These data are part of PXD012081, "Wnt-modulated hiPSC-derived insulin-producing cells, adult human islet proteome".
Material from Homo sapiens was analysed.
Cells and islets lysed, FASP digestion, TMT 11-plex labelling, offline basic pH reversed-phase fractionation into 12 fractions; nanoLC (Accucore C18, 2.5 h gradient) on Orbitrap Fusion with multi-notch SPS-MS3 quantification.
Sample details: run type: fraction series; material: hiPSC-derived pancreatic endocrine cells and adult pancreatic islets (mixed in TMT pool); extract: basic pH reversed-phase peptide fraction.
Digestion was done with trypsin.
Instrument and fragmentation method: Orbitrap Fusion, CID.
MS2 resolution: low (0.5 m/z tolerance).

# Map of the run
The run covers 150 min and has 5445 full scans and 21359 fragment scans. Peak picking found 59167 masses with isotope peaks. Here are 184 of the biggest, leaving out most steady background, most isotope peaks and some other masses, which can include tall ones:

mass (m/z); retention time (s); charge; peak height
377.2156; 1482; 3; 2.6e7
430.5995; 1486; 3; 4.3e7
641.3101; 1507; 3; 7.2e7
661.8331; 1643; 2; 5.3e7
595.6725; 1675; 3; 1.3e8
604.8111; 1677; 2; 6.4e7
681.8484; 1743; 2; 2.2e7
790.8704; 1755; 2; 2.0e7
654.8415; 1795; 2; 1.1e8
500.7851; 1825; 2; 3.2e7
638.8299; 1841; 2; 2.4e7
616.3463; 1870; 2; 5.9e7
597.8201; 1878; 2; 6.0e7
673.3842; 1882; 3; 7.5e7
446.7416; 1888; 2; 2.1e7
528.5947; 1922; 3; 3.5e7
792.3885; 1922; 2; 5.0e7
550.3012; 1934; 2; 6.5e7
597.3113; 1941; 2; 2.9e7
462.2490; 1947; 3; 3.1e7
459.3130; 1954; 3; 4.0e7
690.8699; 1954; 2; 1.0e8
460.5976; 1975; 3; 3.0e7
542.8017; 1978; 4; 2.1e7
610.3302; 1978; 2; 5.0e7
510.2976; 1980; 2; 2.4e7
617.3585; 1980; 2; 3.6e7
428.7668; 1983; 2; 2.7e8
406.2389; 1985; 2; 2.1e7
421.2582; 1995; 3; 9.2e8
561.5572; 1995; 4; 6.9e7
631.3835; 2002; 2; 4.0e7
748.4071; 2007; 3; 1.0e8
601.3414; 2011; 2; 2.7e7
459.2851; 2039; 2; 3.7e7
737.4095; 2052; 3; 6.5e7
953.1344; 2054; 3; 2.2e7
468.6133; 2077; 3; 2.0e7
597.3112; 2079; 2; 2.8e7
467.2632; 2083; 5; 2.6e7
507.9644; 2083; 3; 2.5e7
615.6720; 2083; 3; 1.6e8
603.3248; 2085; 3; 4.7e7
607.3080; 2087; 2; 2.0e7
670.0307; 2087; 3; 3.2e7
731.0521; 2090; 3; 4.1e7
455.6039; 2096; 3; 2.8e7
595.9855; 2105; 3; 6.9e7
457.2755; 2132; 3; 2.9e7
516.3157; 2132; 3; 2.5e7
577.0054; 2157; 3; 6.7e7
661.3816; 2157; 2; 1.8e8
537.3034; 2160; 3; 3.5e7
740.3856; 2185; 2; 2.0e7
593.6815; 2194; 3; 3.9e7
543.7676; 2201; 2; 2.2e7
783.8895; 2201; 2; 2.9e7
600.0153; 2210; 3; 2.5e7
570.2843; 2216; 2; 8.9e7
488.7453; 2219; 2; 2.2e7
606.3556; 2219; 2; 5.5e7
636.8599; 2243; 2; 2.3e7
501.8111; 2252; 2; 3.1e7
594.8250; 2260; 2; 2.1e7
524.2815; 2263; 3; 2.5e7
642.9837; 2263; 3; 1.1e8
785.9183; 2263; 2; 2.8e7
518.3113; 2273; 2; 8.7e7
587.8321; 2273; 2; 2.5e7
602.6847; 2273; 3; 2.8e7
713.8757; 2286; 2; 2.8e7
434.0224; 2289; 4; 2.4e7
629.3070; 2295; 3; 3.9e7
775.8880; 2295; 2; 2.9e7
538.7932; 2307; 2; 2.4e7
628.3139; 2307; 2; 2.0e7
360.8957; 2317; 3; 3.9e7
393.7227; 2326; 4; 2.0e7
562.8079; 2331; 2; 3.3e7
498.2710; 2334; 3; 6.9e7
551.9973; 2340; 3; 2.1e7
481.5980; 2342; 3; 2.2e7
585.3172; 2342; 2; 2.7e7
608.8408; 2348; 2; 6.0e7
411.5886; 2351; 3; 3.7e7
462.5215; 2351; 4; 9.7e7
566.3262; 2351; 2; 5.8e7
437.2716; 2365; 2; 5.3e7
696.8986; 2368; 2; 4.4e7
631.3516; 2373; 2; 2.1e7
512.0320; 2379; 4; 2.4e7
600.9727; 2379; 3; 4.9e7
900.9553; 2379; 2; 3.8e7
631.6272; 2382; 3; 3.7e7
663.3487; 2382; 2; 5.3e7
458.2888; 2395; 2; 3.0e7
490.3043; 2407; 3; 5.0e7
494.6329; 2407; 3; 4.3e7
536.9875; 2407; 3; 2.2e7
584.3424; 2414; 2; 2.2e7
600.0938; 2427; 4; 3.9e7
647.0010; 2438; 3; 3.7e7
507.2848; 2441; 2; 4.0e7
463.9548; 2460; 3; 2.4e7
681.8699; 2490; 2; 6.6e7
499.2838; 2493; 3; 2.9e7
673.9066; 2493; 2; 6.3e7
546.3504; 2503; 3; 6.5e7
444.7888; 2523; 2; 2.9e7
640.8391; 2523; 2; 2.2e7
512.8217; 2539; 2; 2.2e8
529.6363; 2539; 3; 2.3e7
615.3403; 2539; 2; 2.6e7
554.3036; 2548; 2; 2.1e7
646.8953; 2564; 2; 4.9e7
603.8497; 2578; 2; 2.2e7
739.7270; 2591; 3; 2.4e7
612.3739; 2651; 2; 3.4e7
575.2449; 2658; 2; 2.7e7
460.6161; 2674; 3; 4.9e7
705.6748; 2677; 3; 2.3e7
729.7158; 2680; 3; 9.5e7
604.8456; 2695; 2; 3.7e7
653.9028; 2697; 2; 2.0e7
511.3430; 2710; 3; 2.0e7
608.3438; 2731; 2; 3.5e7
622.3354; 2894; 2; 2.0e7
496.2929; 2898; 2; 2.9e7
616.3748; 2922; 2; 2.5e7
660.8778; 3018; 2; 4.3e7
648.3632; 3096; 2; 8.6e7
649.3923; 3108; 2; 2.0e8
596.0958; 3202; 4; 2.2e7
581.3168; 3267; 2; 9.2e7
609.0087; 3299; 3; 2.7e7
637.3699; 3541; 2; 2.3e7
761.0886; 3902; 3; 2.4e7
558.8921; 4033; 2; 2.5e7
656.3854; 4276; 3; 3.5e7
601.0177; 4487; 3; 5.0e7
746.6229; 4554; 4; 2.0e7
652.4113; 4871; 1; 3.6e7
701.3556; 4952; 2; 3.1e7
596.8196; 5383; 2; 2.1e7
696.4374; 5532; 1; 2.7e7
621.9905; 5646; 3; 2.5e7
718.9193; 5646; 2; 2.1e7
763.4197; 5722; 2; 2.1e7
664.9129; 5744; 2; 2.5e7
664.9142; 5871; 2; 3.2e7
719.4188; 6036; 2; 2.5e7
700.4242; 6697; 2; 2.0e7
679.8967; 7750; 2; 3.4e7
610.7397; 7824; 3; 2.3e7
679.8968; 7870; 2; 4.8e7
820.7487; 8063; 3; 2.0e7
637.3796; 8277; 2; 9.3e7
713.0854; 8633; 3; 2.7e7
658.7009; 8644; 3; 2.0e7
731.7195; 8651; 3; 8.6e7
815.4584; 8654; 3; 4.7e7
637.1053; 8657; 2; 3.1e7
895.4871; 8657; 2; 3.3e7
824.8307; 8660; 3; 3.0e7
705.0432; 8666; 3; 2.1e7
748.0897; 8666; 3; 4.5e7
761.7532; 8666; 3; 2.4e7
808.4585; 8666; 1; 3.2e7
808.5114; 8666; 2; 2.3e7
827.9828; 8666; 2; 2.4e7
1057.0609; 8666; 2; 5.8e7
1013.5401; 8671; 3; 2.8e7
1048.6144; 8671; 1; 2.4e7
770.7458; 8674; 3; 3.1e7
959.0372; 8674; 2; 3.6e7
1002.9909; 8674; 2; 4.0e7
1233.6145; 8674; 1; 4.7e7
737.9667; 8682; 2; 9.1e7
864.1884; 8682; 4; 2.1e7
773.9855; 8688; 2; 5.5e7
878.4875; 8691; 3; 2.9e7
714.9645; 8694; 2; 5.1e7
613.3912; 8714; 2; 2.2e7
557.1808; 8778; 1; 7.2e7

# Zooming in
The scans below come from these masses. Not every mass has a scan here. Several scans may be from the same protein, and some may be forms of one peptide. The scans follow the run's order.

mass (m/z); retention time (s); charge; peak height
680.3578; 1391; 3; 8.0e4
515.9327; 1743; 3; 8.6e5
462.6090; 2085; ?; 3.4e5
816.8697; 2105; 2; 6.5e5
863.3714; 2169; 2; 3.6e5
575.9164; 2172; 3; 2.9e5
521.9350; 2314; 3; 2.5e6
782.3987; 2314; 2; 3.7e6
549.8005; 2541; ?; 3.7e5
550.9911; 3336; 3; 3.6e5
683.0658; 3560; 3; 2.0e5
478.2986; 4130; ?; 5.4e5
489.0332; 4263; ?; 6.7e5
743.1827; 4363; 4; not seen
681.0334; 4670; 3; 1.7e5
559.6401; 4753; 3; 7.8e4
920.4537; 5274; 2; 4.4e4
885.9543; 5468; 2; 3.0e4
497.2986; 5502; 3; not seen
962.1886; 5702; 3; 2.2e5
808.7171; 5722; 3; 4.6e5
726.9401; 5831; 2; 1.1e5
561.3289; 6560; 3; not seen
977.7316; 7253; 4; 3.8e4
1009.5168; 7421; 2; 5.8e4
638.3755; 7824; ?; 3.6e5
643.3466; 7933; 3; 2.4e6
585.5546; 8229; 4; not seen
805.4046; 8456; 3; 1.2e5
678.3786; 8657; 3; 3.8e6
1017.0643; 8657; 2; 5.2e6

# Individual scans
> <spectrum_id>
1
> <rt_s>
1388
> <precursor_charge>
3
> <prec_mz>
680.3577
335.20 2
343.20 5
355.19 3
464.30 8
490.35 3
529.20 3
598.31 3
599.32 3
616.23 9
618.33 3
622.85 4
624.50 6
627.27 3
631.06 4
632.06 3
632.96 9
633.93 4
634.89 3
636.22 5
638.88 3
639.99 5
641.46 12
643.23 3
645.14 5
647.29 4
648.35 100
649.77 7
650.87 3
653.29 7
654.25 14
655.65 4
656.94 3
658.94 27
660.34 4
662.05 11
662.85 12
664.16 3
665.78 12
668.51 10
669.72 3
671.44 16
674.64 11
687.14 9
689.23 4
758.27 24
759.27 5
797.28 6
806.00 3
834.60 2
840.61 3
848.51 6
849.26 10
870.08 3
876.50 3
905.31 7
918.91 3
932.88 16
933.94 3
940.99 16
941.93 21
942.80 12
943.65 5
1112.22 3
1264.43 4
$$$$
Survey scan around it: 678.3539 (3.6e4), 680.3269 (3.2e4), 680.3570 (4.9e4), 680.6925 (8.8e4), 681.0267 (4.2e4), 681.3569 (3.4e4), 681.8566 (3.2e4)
Potential peptides:
1. [+229.1629]-GGGGGTAAPQELNNSRPAR, almost certain, 99%
Protein: CUE domain-containing protein 1 (CUEDC1, Q9NWM3)
Annotated peaks:
ion	m/z
y3	343.20
y11²⁺	641.46
y17²⁺	848.51
b6	616.23
b7	687.14
b8	758.27
b16²⁺	849.26
b18²⁺	932.88
y7-NH3	797.28
b6-H2O	598.31
p-H2O³⁺	674.64
b8 13C	759.27

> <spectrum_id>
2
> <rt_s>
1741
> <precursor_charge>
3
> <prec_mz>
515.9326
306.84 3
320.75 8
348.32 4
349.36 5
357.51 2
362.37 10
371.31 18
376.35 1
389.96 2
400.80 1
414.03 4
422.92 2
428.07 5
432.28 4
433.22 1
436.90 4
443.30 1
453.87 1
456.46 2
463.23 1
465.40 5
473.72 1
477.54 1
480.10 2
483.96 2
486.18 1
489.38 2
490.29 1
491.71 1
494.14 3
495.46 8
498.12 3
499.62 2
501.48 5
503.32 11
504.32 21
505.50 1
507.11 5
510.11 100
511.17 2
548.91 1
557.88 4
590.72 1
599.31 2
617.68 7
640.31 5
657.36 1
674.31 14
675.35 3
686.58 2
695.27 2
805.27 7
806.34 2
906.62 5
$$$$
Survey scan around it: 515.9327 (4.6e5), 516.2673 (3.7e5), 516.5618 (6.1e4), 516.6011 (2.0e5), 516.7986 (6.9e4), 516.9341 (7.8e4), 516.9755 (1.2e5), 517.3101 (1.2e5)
Potential peptides:
1. [+229.1629]-MAAHTMGNATVGR, almost certain, 99%
Protein: Lamina-associated polypeptide 2, isoform alpha (TMPO, P42166)
Annotated peaks:
ion	m/z
y7	674.31
y9	906.62
b4	640.31
b4²⁺	320.75
b5²⁺	371.31
b6²⁺	436.90
b7²⁺	465.40
b5-H2O²⁺	362.37
y5 or b3	503.32
p-H2O³⁺	510.11
y7 13C	675.35

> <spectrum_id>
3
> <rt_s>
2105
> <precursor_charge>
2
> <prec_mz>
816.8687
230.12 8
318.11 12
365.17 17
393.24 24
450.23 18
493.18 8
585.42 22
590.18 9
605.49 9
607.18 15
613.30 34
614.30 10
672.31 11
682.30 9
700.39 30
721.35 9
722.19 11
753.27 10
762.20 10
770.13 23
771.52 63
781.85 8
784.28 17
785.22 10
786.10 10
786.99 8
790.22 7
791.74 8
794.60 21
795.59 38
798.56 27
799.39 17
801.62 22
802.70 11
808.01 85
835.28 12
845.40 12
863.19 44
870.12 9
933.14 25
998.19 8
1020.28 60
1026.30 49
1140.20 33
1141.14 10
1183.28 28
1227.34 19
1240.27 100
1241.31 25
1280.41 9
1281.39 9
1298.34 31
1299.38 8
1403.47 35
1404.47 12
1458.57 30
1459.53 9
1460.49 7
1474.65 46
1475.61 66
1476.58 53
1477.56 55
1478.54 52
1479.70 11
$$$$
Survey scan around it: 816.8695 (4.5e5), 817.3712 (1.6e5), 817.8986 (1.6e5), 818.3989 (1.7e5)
Potential peptides:
1. [+229.1629]-YGYSYYNSAC[+57.0215]R, almost certain, 99%
Protein: Transmembrane protein 176A (TMEM176A, Q96HP8)
Annotated peaks:
ion	m/z
y4	493.18
y5	607.18
y6	770.13
y7	933.14
y8	1020.28
y9	1183.28
y10	1240.27
b1	393.24
b2	450.23
b3	613.30
b4	700.39
b5	863.19
b6	1026.30
b7	1140.20
b8	1227.34
b9	1298.34
b10	1458.57
b4-H2O	682.30
b9-H2O	1280.41
a1	365.17
a4	672.31
a5	835.28
p-H2O²⁺	808.01
b3 13C	614.30
b7 13C	1141.14
y10 13C	1241.31
b9 13C	1299.38
b10 13C	1459.53

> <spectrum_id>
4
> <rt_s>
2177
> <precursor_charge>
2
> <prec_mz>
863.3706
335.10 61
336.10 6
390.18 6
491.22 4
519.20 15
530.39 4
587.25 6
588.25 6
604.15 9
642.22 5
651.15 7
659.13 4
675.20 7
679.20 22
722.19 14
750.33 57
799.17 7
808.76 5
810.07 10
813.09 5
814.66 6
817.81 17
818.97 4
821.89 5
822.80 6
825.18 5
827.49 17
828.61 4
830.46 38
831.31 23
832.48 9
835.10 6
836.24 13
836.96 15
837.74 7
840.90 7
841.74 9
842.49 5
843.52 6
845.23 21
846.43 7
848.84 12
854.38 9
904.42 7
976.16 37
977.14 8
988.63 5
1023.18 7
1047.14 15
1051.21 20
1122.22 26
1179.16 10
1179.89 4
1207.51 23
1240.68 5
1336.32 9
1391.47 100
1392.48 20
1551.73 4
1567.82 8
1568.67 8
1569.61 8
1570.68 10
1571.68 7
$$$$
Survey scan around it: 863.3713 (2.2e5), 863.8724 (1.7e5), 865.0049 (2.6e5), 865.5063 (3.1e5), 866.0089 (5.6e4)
Potential peptides:
1. [+229.1629]-C[+57.0215]EC[+57.0215]APGFAGPDC[+57.0215]R, almost certain, 99%
Protein: Protein jagged-1 (JAG1, P78504) (or a close relative)
Annotated peaks:
ion	m/z
y2	335.10
y5	604.15
y6	675.20
y9	976.16
y10	1047.14
y11	1207.51
y12	1336.32
b1	390.18
b2	519.20
b3	679.20
b4	750.33
b6	904.42
b7	1051.21
b8	1122.22
b9	1179.16
b11	1391.47
b12	1551.73
y5-NH3	587.25
a2	491.22
a3	651.15
a4	722.19
p-H2O²⁺	854.38
y9 13C	977.14
b11 13C	1392.48

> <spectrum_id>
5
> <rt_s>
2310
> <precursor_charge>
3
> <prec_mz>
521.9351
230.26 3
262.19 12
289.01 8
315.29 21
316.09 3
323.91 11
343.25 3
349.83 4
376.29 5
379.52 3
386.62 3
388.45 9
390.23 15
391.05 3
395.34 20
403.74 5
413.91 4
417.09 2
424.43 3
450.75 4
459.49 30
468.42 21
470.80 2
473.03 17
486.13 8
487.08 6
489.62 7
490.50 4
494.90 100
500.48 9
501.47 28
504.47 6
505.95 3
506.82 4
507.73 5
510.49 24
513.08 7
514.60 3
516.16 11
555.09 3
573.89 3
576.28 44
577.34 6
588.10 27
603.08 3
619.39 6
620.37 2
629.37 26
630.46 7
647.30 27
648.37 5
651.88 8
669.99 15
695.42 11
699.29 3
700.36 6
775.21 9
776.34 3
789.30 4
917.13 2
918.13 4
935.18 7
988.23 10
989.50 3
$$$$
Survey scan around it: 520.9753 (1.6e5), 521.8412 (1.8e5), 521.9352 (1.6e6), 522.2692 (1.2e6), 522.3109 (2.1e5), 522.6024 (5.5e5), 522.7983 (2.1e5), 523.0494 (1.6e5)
Potential peptides:
1. [+229.1629]-SALQC[+57.0215]QAWQSR, almost certain, 99%
Protein: Lysosomal phospholipase A and acyltransferase (PLA2G15, Q8NCC3)
Annotated peaks:
ion	m/z
y2	262.19
y3	390.23
y4	576.28
y5	647.30
y6²⁺	388.45
y7²⁺	468.42
b4	629.37
b5²⁺	395.34
b7²⁺	494.90
b8²⁺	588.10
b9²⁺	651.88
b10²⁺	695.42
y5-H2O²⁺ or b4²⁺	315.29
b6²⁺ or y7-H2O²⁺	459.49
p-H2O³⁺	516.16
y3 13C	391.05
y4 13C	577.34
b4 13C	630.46
y5 13C	648.37

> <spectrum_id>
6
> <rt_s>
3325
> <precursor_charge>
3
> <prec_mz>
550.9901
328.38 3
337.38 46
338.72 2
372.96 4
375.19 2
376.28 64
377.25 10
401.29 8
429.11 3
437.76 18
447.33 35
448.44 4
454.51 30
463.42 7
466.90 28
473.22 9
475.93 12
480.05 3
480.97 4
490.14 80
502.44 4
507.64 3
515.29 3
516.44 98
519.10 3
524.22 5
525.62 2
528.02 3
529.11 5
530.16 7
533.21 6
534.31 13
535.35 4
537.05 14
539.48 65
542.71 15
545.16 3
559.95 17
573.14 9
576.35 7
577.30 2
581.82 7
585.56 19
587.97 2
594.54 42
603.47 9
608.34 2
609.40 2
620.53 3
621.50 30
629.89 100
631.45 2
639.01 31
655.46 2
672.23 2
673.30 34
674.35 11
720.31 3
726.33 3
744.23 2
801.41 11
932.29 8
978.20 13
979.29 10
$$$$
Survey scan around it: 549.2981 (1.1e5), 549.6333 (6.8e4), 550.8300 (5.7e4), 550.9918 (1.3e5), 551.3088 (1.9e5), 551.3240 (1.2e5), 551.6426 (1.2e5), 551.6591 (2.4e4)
Potential peptides:
1. [+229.1629]-HGLPSADAPSLK[+229.1629], highly likely, 90%
Protein: Solute carrier family 12 member 4 (SLC12A4, Q9UP95)
Annotated peaks:
ion	m/z
y1	376.28
y3	576.35
y4	673.30
y4²⁺	337.38
y5	744.23
b3	537.05
b7²⁺	454.51
b8	978.20
b8²⁺	490.14
b10²⁺	581.82
y5-H2O	726.33
y1 13C	377.25
y3 13C	577.30
y4 13C	674.35
b8 13C	979.29

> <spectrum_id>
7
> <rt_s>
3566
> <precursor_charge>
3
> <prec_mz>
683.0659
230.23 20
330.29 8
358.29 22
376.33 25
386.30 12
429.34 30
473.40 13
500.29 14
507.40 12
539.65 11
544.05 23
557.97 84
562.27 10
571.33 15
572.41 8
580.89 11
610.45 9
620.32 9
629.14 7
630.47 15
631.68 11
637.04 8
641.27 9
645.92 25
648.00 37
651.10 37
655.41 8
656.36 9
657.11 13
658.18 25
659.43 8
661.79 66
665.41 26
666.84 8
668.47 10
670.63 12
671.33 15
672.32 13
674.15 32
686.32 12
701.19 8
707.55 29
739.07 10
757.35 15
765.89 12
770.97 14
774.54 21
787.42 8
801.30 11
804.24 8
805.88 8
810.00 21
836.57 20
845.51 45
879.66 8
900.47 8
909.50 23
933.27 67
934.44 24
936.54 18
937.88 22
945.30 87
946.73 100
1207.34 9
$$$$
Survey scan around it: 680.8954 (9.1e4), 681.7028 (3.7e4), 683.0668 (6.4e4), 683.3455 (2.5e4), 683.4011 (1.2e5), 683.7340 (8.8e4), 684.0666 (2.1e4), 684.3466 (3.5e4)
Potential peptides:
1. [+229.1629]-QAAADAK[+229.1629]PESLMK[+229.1629], almost certain, 99%
Protein: Intraflagellar transport protein 81 homolog (IFT81, Q8WYA0)
Annotated peaks:
ion	m/z
y1	376.33
y2	507.40
y3	620.32
y4	707.55
y5	836.57
y7²⁺	645.92
y9²⁺	739.07
y10²⁺	774.54
y11²⁺	810.00
y12²⁺	845.51
b1	358.29
b2	429.34
b3	500.29
b4	571.33
b7²⁺	557.97
b11²⁺	770.97
b5-H2O	668.47
a1	330.29
b4 13C	572.41

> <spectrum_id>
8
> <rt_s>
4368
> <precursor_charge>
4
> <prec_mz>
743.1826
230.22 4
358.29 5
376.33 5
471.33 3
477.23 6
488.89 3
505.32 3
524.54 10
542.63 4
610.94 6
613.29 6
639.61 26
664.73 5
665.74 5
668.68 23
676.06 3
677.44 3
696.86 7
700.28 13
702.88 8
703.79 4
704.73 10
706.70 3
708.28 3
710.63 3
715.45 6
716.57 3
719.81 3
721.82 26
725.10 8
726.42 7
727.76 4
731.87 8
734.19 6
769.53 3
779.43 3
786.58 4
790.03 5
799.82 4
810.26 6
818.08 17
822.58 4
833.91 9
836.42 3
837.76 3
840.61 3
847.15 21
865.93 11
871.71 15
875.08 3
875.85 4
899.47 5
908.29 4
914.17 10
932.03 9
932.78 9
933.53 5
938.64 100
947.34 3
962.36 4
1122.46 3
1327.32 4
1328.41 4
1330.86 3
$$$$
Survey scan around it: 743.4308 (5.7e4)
Potential peptides:
1. [+229.1629]-QIAAIHK[+229.1629]DLEDTEANK[+229.1629]EK[+229.1629], almost certain, 99%
Protein: Structural maintenance of chromosomes protein 3 (SMC3, Q9UQE7)
Annotated peaks:
ion	m/z
y1	376.33
y2	505.32
y7²⁺	639.61
y10²⁺	818.08
y16³⁺	833.91
y17³⁺	871.71
b2	471.33
b4	613.29
b5	726.42
b7²⁺	610.94
b8²⁺	668.68
b9²⁺	725.10
b11²⁺	847.15
y5²⁺ or b3-H2O	524.54

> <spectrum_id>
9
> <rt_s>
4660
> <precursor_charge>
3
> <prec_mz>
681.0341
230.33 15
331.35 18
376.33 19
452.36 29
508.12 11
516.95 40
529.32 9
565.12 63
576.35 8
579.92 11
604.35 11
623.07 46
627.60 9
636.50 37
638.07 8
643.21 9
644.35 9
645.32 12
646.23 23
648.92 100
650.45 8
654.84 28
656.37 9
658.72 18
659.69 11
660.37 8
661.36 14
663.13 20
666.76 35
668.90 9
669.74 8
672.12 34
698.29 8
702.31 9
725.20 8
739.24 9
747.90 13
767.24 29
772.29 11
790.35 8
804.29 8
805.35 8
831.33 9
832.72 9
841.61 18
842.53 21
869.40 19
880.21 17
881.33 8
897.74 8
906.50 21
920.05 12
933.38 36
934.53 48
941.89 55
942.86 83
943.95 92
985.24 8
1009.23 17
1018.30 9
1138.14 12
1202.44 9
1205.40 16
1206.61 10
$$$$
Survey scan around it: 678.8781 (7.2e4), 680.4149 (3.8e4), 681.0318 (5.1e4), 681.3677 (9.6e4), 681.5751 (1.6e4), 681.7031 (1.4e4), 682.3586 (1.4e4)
Potential peptides:
1. [+229.1629]-ESTGYLEELEK[+229.1629]ER, almost certain, 99%
Protein: Adenomatous polyposis coli protein (APC, P25054)
Annotated peaks:
ion	m/z
y3	661.36
y4	790.35
y5²⁺	452.36
y6²⁺	516.95
y8²⁺	638.07
y10²⁺	747.90
b4	604.35
b5	767.24
b11²⁺	869.40
y3-NH3	644.35
b3-H2O	529.32
a4	576.35
y3²⁺ or a1	331.35

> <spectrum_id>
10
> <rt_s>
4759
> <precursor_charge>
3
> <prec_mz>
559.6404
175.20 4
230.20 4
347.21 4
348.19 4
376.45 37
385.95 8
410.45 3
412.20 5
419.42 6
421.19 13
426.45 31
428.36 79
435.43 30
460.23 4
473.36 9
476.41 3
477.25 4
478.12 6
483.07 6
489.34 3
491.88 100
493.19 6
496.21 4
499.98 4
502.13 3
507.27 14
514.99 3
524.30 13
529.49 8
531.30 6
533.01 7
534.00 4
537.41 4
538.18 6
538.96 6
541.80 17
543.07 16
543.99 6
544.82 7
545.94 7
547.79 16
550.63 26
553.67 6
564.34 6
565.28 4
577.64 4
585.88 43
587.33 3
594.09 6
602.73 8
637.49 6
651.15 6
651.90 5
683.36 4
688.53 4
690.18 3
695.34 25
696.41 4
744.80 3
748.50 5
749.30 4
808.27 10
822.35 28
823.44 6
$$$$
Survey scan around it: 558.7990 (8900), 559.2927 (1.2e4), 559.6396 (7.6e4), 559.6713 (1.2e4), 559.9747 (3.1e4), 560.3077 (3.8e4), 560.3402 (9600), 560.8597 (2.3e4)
Potential peptides:
1. [+229.1629]-AHMNSVLMGMK[+229.1629], almost certain, 99%
Protein: Charged multivesicular body protein 3 (CHMP3, Q9Y3E7)
Annotated peaks:
ion	m/z
y1	376.45
y2	507.27
y3	564.34
y4	695.34
y5	808.27
b4	683.36
b6²⁺	435.43
b7²⁺	491.88
b9²⁺	585.88
b6-H2O²⁺	426.45
y4 13C	696.41

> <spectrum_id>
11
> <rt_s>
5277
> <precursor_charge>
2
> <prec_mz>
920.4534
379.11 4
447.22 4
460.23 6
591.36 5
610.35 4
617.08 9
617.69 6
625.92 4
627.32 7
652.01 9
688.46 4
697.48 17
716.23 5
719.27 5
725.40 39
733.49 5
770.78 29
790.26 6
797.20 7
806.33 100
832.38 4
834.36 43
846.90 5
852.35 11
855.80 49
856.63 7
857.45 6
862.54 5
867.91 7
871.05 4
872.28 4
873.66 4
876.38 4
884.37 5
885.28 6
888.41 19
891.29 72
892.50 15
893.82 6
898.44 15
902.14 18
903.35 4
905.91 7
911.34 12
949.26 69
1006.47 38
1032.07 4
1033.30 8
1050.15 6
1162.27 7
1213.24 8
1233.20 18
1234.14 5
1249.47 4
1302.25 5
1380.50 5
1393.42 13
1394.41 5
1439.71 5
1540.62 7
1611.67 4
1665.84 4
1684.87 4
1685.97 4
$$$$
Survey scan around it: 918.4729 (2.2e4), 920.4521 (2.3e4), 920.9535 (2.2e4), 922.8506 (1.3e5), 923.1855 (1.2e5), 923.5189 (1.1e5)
Potential peptides:
1. [+229.1629]-TEMQDN[+0.9840]TYPEILR, almost certain, 99%
Protein: ATP-dependent RNA helicase DHX15 (DHX15, O43143)
Annotated peaks:
ion	m/z
y5	627.32
y6	790.26
y7	891.29
y8	1006.47
y10	1249.47
y11	1380.50
b2	460.23
b3	591.36
b4	719.27
b5	834.36
b6	949.26
b8	1213.24
b10	1439.71
b12	1665.84
y5-NH3	610.35
b7-NH3	1033.30
a5	806.33
p-H2O²⁺	911.34

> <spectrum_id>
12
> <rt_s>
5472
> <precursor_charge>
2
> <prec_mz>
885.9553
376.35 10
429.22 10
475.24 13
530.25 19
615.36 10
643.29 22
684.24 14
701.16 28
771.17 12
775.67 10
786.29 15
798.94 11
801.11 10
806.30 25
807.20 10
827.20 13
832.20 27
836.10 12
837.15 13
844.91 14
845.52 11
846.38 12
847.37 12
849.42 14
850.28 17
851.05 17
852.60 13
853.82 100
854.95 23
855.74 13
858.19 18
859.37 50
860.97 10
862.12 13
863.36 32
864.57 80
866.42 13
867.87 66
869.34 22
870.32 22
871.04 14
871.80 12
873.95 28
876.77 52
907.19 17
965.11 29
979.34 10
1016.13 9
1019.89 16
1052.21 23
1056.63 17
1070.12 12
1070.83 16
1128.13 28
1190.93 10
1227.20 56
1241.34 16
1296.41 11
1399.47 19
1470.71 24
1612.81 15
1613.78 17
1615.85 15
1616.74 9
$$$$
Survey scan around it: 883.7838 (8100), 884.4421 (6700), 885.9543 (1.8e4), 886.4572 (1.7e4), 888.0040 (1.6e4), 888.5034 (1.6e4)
Potential peptides:
1. [+229.1629]-AAGTLYTYPENWR, almost certain, 99%
Protein: Elongation factor 1-gamma (EEF1G, P26641)
Annotated peaks:
ion	m/z
y3	475.24
y5	701.16
y6	864.57
y7	965.11
y8	1128.13
y9	1241.34
y11	1399.47
y12	1470.71
b3	429.22
b4	530.25
b5	643.29
b6	806.30
b7	907.19
b10	1296.41
y5-NH3	684.24
a5	615.36
p-H2O²⁺	876.77
b6 13C	807.20

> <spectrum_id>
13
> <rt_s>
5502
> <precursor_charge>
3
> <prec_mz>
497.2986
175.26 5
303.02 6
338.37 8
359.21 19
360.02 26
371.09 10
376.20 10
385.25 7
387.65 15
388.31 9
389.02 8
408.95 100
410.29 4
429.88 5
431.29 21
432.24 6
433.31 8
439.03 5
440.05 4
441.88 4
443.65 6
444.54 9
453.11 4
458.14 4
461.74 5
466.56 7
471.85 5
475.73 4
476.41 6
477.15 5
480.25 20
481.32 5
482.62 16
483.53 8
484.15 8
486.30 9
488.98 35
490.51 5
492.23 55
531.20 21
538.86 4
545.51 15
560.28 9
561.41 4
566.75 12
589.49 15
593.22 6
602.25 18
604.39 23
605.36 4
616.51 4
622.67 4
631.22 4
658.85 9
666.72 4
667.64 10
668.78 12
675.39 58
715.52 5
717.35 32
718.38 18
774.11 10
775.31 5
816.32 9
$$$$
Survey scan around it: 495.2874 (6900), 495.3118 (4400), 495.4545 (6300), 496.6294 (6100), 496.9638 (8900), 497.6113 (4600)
Potential peptides:
1. [+229.1629]-EK[+229.1629]GIN[+0.9840]ISNR, about even, 55%
2. [+229.1629]-EK[+229.1629]GINISN[+0.9840]R, less likely, 10%
3. [+229.1629]-WDAIVAEVK[+229.1629] via the M+1 peak, less likely, 5%
4. other, less likely, 30%
Protein: F-box DNA helicase 1 (FBH1, Q8NFZ0), if the peptide is right
Annotated peaks, assuming the first:
ion	m/z
y1	175.26
y3	376.20
y4	488.98
y5	604.39
y6	717.35
y8²⁺	566.75
b8²⁺	658.85
b1 or y6²⁺	359.21
y7²⁺ or b3²⁺	387.65
y5 13C	605.36
y6 13C	718.38

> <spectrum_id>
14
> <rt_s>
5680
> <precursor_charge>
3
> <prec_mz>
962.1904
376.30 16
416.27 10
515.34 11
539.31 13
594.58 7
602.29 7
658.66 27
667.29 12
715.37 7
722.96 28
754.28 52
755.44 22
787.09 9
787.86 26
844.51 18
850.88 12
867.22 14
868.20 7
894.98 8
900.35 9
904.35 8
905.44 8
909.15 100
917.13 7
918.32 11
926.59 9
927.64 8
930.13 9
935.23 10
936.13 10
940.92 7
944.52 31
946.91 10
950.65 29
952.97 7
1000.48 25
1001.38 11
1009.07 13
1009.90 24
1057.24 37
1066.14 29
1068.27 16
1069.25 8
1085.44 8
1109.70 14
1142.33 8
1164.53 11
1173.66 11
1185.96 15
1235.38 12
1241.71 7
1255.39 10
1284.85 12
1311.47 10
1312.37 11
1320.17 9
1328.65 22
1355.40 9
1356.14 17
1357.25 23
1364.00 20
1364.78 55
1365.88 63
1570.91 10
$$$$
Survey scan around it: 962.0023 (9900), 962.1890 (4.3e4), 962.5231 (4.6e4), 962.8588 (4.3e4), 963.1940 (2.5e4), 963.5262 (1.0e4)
Potential peptides:
1. [+229.1629]-SVVSLK[+229.1629]NEEENENSISQYK[+229.1629], almost certain, 99%
Protein: Small ribosomal subunit protein mS35 (MRPS35, P82673)
Annotated peaks:
ion	m/z
y1	376.30
y2	539.31
y3	667.29
y4	754.28
y5	867.22
y7	1068.27
y9	1311.47
y14²⁺	1085.44
y15²⁺	1142.33
y16²⁺	1185.96
y17²⁺	1235.38
y18²⁺	1284.85
b2	416.27
b3	515.34
b4	602.29
b5	715.37
b9²⁺	722.96
b10²⁺	787.86
b11²⁺	844.51
b12²⁺	909.15
b14²⁺	1009.90
b15²⁺	1066.14
b16²⁺	1109.70
b17²⁺	1173.66
b18²⁺	1255.39
b14-H2O²⁺	1000.48
b17-H2O²⁺	1164.53
b15-H2O²⁺ or b15-NH3²⁺	1057.24
y4 13C	755.44
y5 13C	868.20
y7 13C	1069.25

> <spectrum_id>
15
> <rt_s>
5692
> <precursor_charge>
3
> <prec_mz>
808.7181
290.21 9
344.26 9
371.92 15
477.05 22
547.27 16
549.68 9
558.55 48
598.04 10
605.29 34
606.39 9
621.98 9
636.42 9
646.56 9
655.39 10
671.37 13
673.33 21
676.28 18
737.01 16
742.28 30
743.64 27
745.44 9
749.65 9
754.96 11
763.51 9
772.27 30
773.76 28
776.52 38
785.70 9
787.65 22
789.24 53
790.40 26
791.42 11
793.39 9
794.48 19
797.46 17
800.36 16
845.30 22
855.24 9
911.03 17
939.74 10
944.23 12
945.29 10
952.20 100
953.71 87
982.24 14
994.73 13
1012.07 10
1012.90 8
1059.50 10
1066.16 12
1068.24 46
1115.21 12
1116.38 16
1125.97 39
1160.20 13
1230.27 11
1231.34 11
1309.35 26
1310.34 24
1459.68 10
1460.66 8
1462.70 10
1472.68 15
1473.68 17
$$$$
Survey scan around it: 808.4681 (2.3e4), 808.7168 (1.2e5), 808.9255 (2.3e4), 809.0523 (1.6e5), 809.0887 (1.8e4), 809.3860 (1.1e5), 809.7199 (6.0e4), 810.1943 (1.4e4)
Potential peptides:
1. [+229.1629]-MADELYNQDYPIHSVEDR, almost certain, 99%
Protein: Glycine amidinotransferase, mitochondrial (GATM, P50440)
Annotated peaks:
ion	m/z
y2	290.21
y5	605.29
y6	742.28
y7	855.24
y9²⁺	558.55
y10	1230.27
y15²⁺	939.74
b3	547.27
b4	676.28
b5	789.24
b9	1309.35
b9²⁺	655.39
b11²⁺	785.70
b14²⁺	953.71
b16²⁺	1068.24
b17²⁺	1125.97
b11-H2O²⁺	776.52
b17-H2O²⁺	1116.38
y12²⁺ or b10²⁺	737.01
y8 or b6	952.20
y12 or b10	1472.68
y5 13C	606.39
b5 13C	790.40
b9 13C	1310.34

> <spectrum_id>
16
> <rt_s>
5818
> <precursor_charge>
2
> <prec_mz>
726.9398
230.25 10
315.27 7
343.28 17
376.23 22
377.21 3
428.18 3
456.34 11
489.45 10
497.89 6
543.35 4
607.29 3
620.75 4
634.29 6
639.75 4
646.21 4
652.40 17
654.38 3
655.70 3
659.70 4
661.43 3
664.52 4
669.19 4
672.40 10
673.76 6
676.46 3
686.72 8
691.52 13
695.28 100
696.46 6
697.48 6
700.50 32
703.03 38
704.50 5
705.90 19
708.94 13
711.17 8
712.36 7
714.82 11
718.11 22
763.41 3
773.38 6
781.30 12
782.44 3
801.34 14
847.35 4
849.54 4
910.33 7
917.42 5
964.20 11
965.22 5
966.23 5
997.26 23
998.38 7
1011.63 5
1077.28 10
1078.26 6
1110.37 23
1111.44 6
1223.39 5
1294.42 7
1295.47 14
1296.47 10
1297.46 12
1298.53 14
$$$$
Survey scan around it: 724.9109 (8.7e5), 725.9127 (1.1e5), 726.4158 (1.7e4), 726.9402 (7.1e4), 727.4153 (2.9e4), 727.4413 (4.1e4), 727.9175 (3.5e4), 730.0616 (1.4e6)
Potential peptides:
1. [+229.1629]-IISEEYIK[+229.1629], almost certain, 99%
Protein: Archaemetzincin-2 (AMZ2, Q86W34)
Annotated peaks:
ion	m/z
y1	376.23
y2	489.45
y3	652.40
y4	781.30
y5	910.33
y6	997.26
y7	1110.37
b1	343.28
b2	456.34
b3	543.35
b4	672.40
b5	801.34
b6	964.20
b7	1077.28
y3-H2O	634.29
y4-H2O	763.41
b4-H2O	654.38
a1	315.27
a2	428.18
a5	773.38
p-H2O²⁺	718.11
y1 13C	377.21
y4 13C	782.44
b6 13C	965.22
y6 13C	998.38
b7 13C	1078.26
y7 13C	1111.44

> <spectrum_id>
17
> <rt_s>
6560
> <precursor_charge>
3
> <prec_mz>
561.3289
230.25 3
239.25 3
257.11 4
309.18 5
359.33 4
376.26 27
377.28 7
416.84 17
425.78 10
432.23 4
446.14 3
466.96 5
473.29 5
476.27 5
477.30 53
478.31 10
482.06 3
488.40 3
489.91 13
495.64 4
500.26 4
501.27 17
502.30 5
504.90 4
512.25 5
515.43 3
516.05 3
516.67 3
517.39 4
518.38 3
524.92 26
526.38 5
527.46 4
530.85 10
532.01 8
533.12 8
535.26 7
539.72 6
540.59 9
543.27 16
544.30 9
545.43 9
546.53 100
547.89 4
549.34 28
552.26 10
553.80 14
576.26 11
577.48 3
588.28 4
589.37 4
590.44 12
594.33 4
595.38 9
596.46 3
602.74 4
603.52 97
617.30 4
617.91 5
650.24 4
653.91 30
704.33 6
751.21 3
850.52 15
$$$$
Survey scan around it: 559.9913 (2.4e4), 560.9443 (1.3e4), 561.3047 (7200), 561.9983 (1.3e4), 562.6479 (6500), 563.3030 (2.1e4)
Potential peptides:
1. [+229.1629]-C[+57.0215]LFTVQQVTK[+229.1629], almost certain, 99%
Protein: Transcription termination factor 4, mitochondrial (MTERF4, Q7Z6M4)
Annotated peaks:
ion	m/z
y1	376.26
y2	477.30
y3	576.26
y4	704.33
y8²⁺	590.44
b3	650.24
b5	850.52
b5²⁺	425.78
b6²⁺	489.91
b7²⁺	553.80
b8²⁺	603.52
b9²⁺	653.91
y5²⁺ or b5-H2O²⁺	416.84
y1 13C	377.28
y2 13C	478.31

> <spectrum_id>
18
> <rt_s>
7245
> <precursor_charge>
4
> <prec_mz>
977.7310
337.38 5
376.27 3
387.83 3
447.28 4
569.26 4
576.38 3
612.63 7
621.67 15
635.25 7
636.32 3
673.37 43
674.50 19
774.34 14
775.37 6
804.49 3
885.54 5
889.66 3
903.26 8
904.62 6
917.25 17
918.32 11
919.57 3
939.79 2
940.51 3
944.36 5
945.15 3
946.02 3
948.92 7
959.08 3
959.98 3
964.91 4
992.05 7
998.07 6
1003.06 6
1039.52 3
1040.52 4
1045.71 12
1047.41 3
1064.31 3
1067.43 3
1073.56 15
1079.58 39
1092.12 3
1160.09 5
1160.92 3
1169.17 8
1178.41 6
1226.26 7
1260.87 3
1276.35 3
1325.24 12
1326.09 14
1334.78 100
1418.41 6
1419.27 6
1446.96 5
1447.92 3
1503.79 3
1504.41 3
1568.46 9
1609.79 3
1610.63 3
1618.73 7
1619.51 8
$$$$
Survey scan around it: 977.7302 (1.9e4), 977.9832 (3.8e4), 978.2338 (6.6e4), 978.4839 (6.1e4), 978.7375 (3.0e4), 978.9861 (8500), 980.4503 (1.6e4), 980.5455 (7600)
Potential peptides: unidentified

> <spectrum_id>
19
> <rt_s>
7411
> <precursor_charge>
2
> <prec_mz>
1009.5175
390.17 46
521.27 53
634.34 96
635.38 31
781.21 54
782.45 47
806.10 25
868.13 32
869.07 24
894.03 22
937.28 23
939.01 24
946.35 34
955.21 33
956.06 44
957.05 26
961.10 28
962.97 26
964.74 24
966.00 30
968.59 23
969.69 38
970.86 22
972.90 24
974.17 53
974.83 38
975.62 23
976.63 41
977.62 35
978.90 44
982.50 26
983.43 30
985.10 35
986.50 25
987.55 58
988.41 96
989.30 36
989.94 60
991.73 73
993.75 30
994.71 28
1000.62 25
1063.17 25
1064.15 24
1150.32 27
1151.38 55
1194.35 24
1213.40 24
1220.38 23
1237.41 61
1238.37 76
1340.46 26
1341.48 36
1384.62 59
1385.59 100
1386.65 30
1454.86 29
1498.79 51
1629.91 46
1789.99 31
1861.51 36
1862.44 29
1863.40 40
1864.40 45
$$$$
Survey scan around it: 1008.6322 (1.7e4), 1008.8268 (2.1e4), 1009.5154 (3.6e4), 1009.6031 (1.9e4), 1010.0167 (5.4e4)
Potential peptides:
1. [+229.1629]-C[+57.0215]MLFSSGTVQLTTTSR, almost certain, 99%
Protein: PHD finger protein 6 (PHF6, Q8IWS0)
Annotated peaks:
ion	m/z
y11	1150.32
y12	1237.41
y13	1384.62
b1	390.17
b2	521.27
b3	634.34
b4	781.21
b5	868.13
b6	955.21
b10	1340.46
b6-H2O	937.28
b9-H2O	1194.35
y15-H2O²⁺ or y7	806.10
p-H2O²⁺	1000.62
b3 13C	635.38

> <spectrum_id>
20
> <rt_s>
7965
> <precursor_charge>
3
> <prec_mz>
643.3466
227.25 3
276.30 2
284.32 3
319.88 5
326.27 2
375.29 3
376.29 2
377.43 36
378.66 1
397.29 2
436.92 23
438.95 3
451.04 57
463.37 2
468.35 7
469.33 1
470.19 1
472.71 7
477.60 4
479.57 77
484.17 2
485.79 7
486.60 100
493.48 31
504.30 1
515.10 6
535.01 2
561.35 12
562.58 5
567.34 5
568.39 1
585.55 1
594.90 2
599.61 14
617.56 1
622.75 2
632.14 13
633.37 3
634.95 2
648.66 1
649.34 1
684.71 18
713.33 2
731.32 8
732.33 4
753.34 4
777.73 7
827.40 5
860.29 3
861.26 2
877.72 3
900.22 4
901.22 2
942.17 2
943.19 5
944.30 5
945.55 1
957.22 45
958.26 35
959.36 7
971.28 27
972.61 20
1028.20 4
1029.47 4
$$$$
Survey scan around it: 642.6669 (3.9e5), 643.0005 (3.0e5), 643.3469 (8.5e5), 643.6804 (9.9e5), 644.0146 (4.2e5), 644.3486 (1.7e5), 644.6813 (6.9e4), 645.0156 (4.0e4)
Potential peptides:
1. [+229.1629]-THVADFAPEVAWVTR, almost certain, 99%
Protein: Bifunctional glutamate/proline--tRNA ligase (EPRS1, P07814)
Annotated peaks:
ion	m/z
y3	375.29
y4	561.35
y5	632.14
y6	731.32
y7	860.29
y8	957.22
y8²⁺	479.57
b2	468.35
b3	567.34
b5	753.34
b5²⁺	377.43
b6²⁺	451.04
b7	971.28
b7²⁺	486.60
b9²⁺	599.61
b11²⁺	684.71
b2 13C	469.33
b3 13C	568.39
y6 13C	732.33
y8 13C	958.26

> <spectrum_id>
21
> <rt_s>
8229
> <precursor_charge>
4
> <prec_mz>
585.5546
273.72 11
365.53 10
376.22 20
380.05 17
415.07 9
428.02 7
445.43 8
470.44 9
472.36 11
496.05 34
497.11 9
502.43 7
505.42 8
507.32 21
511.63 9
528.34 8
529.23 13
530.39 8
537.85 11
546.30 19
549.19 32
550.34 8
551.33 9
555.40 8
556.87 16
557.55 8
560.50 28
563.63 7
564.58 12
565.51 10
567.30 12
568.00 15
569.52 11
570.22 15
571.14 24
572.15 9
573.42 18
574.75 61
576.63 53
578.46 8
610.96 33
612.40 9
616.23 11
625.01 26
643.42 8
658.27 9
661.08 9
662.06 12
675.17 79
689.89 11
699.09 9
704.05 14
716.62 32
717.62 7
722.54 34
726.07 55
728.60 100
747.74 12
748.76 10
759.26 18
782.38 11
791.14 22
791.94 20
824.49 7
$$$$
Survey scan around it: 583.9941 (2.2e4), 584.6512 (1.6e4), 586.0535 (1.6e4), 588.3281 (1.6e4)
Potential peptides:
1. [+229.1629]-GRWESFVEETLTETNRR, almost certain, 99%
Protein: Serine/threonine-protein phosphatase 6 regulatory subunit 2 (PPP6R2, O75170)
Annotated peaks:
ion	m/z
y4	546.30
y8²⁺	496.05
y9²⁺	560.50
y10²⁺	625.01
b8²⁺	610.96
b10²⁺	726.07
b16³⁺	722.54
b3-NH3	612.40
y3 or y7²⁺	445.43
y5 or b9²⁺	675.17
b11²⁺ or y13-H2O²⁺	782.38

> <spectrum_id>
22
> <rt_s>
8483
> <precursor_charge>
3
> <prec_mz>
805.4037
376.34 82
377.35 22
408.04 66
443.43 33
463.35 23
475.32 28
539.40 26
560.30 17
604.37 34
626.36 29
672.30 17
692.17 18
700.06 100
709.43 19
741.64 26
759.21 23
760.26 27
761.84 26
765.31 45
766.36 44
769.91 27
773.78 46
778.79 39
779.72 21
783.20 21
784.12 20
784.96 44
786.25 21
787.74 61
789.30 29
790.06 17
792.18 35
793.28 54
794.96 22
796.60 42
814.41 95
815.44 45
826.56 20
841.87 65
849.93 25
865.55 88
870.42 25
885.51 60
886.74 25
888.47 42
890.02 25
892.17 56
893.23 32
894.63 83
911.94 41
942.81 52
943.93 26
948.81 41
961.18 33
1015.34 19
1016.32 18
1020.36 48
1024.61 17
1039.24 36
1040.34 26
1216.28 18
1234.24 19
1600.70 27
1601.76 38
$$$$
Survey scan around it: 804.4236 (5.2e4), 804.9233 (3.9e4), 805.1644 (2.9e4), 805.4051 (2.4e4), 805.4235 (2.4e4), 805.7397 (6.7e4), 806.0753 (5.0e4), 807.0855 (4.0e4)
Potential peptides:
1. [+229.1629]-AANDAGYFN[+0.9840]DEMAPIEVK[+229.1629], more likely than not, 80%
2. [+229.1629]-AAN[+0.9840]DAGYFNDEMAPIEVK[+229.1629], less likely, 10%
Too few site-determining ions to place the modification firmly.
Protein: 3-ketoacyl-CoA thiolase, mitochondrial (ACAA2, P42765)
Annotated peaks, assuming the first:
ion	m/z
y1	376.34
y2	475.32
y3	604.37
y5	814.41
y6	885.51
y6²⁺	443.43
y11²⁺	761.84
b5	672.30
b7	892.17
b8	1039.24
b11²⁺	700.06
b12²⁺	765.31
b13	1600.70
b17²⁺	1020.36
b10-H2O²⁺	626.36
y1 13C	377.35
y5 13C	815.44
b7 13C	893.23
b8 13C	1040.34

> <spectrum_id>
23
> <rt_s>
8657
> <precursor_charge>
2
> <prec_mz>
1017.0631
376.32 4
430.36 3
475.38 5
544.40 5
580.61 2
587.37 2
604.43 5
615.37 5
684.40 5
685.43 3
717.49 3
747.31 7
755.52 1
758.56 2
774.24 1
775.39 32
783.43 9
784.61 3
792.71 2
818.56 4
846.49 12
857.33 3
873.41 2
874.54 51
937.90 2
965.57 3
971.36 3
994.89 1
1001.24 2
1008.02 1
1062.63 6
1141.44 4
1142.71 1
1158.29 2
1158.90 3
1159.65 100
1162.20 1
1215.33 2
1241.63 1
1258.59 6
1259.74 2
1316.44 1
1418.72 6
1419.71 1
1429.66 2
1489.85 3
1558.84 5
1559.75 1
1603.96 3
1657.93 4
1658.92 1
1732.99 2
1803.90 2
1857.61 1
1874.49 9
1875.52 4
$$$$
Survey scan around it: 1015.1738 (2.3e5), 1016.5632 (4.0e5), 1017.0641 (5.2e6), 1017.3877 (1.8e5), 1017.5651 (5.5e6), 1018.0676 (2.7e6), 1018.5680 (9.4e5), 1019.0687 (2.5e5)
Potential peptides:
1. [+229.1629]-AENAC[+57.0215]VPPFTIEVK[+229.1629], almost certain, 99%
Protein: Glycine amidinotransferase, mitochondrial (GATM, P50440)
Annotated peaks:
ion	m/z
y1	376.32
y2	475.38
y3	604.43
y4	717.49
y5	818.56
y6	965.57
y7	1062.63
y8	1159.65
y10	1418.72
y11	1489.85
y12	1603.96
b2	430.36
b3	544.40
b4	615.37
b5	775.39
b6	874.54
b11	1429.66
b12	1558.84
b13	1657.93
b6-NH3	857.33
a5	747.31
a6	846.49
y10 13C	1419.71
b12 13C	1559.75
b13 13C	1658.92

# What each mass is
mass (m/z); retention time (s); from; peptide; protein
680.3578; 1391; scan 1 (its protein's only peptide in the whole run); [+229.1629]-GGGGGTAAPQELNNSRPAR; CUEDC1 (rests on one peptide)
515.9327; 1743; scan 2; [+229.1629]-MAAHTMGNATVGR; TMPO
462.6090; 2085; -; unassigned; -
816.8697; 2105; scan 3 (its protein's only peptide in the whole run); [+229.1629]-YGYSYYNSAC[+57.0215]R; TMEM176A (rests on one peptide)
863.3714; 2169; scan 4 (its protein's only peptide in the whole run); [+229.1629]-C[+57.0215]EC[+57.0215]APGFAGPDC[+57.0215]R; JAG1 (or a close relative) (rests on one peptide)
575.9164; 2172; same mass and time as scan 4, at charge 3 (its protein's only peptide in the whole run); [+229.1629]-C[+57.0215]EC[+57.0215]APGFAGPDC[+57.0215]R; JAG1 (or a close relative) (rests on one peptide)
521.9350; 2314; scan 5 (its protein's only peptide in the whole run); [+229.1629]-SALQC[+57.0215]QAWQSR; PLA2G15 (rests on one peptide)
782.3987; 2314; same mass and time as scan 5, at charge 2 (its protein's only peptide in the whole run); [+229.1629]-SALQC[+57.0215]QAWQSR; PLA2G15 (rests on one peptide)
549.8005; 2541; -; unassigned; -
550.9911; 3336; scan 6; [+229.1629]-HGLPSADAPSLK[+229.1629]; SLC12A4
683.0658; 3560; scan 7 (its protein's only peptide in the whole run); [+229.1629]-QAAADAK[+229.1629]PESLMK[+229.1629]; IFT81 (rests on one peptide)
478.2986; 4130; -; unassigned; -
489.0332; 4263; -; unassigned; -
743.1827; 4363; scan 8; [+229.1629]-QIAAIHK[+229.1629]DLEDTEANK[+229.1629]EK[+229.1629]; SMC3
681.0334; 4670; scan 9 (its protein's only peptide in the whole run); [+229.1629]-ESTGYLEELEK[+229.1629]ER; APC (rests on one peptide)
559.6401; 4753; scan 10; [+229.1629]-AHMNSVLMGMK[+229.1629]; CHMP3
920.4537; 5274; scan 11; [+229.1629]-TEMQDN[+0.9840]TYPEILR; DHX15
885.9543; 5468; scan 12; [+229.1629]-AAGTLYTYPENWR; EEF1G
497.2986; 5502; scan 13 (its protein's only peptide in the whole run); [+229.1629]-EK[+229.1629]GIN[+0.9840]ISNR (uncertain); FBH1, if the peptide is right (rests on one peptide)
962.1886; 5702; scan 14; [+229.1629]-SVVSLK[+229.1629]NEEENENSISQYK[+229.1629]; MRPS35
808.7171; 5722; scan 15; [+229.1629]-MADELYNQDYPIHSVEDR; GATM
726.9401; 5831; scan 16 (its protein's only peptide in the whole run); [+229.1629]-IISEEYIK[+229.1629]; AMZ2 (rests on one peptide)
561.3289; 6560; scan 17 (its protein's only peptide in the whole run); [+229.1629]-C[+57.0215]LFTVQQVTK[+229.1629]; MTERF4 (rests on one peptide)
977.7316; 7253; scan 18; unassigned; -
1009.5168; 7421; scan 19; [+229.1629]-C[+57.0215]MLFSSGTVQLTTTSR; PHF6
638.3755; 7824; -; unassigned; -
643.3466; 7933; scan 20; [+229.1629]-THVADFAPEVAWVTR; EPRS1
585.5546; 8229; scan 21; [+229.1629]-GRWESFVEETLTETNRR; PPP6R2
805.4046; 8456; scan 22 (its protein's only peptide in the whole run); [+229.1629]-AANDAGYFN[+0.9840]DEMAPIEVK[+229.1629] (site uncertain); ACAA2 (rests on one peptide)
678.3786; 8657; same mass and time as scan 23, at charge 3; [+229.1629]-AENAC[+57.0215]VPPFTIEVK[+229.1629]; GATM
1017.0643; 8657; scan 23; [+229.1629]-AENAC[+57.0215]VPPFTIEVK[+229.1629]; GATM

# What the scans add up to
- Scans 15 and 23: 2 peptides of Glycine amidinotransferase, mitochondrial (GATM, P50440). These scans cover residues 83-96 and 218-235 of its 423 residues.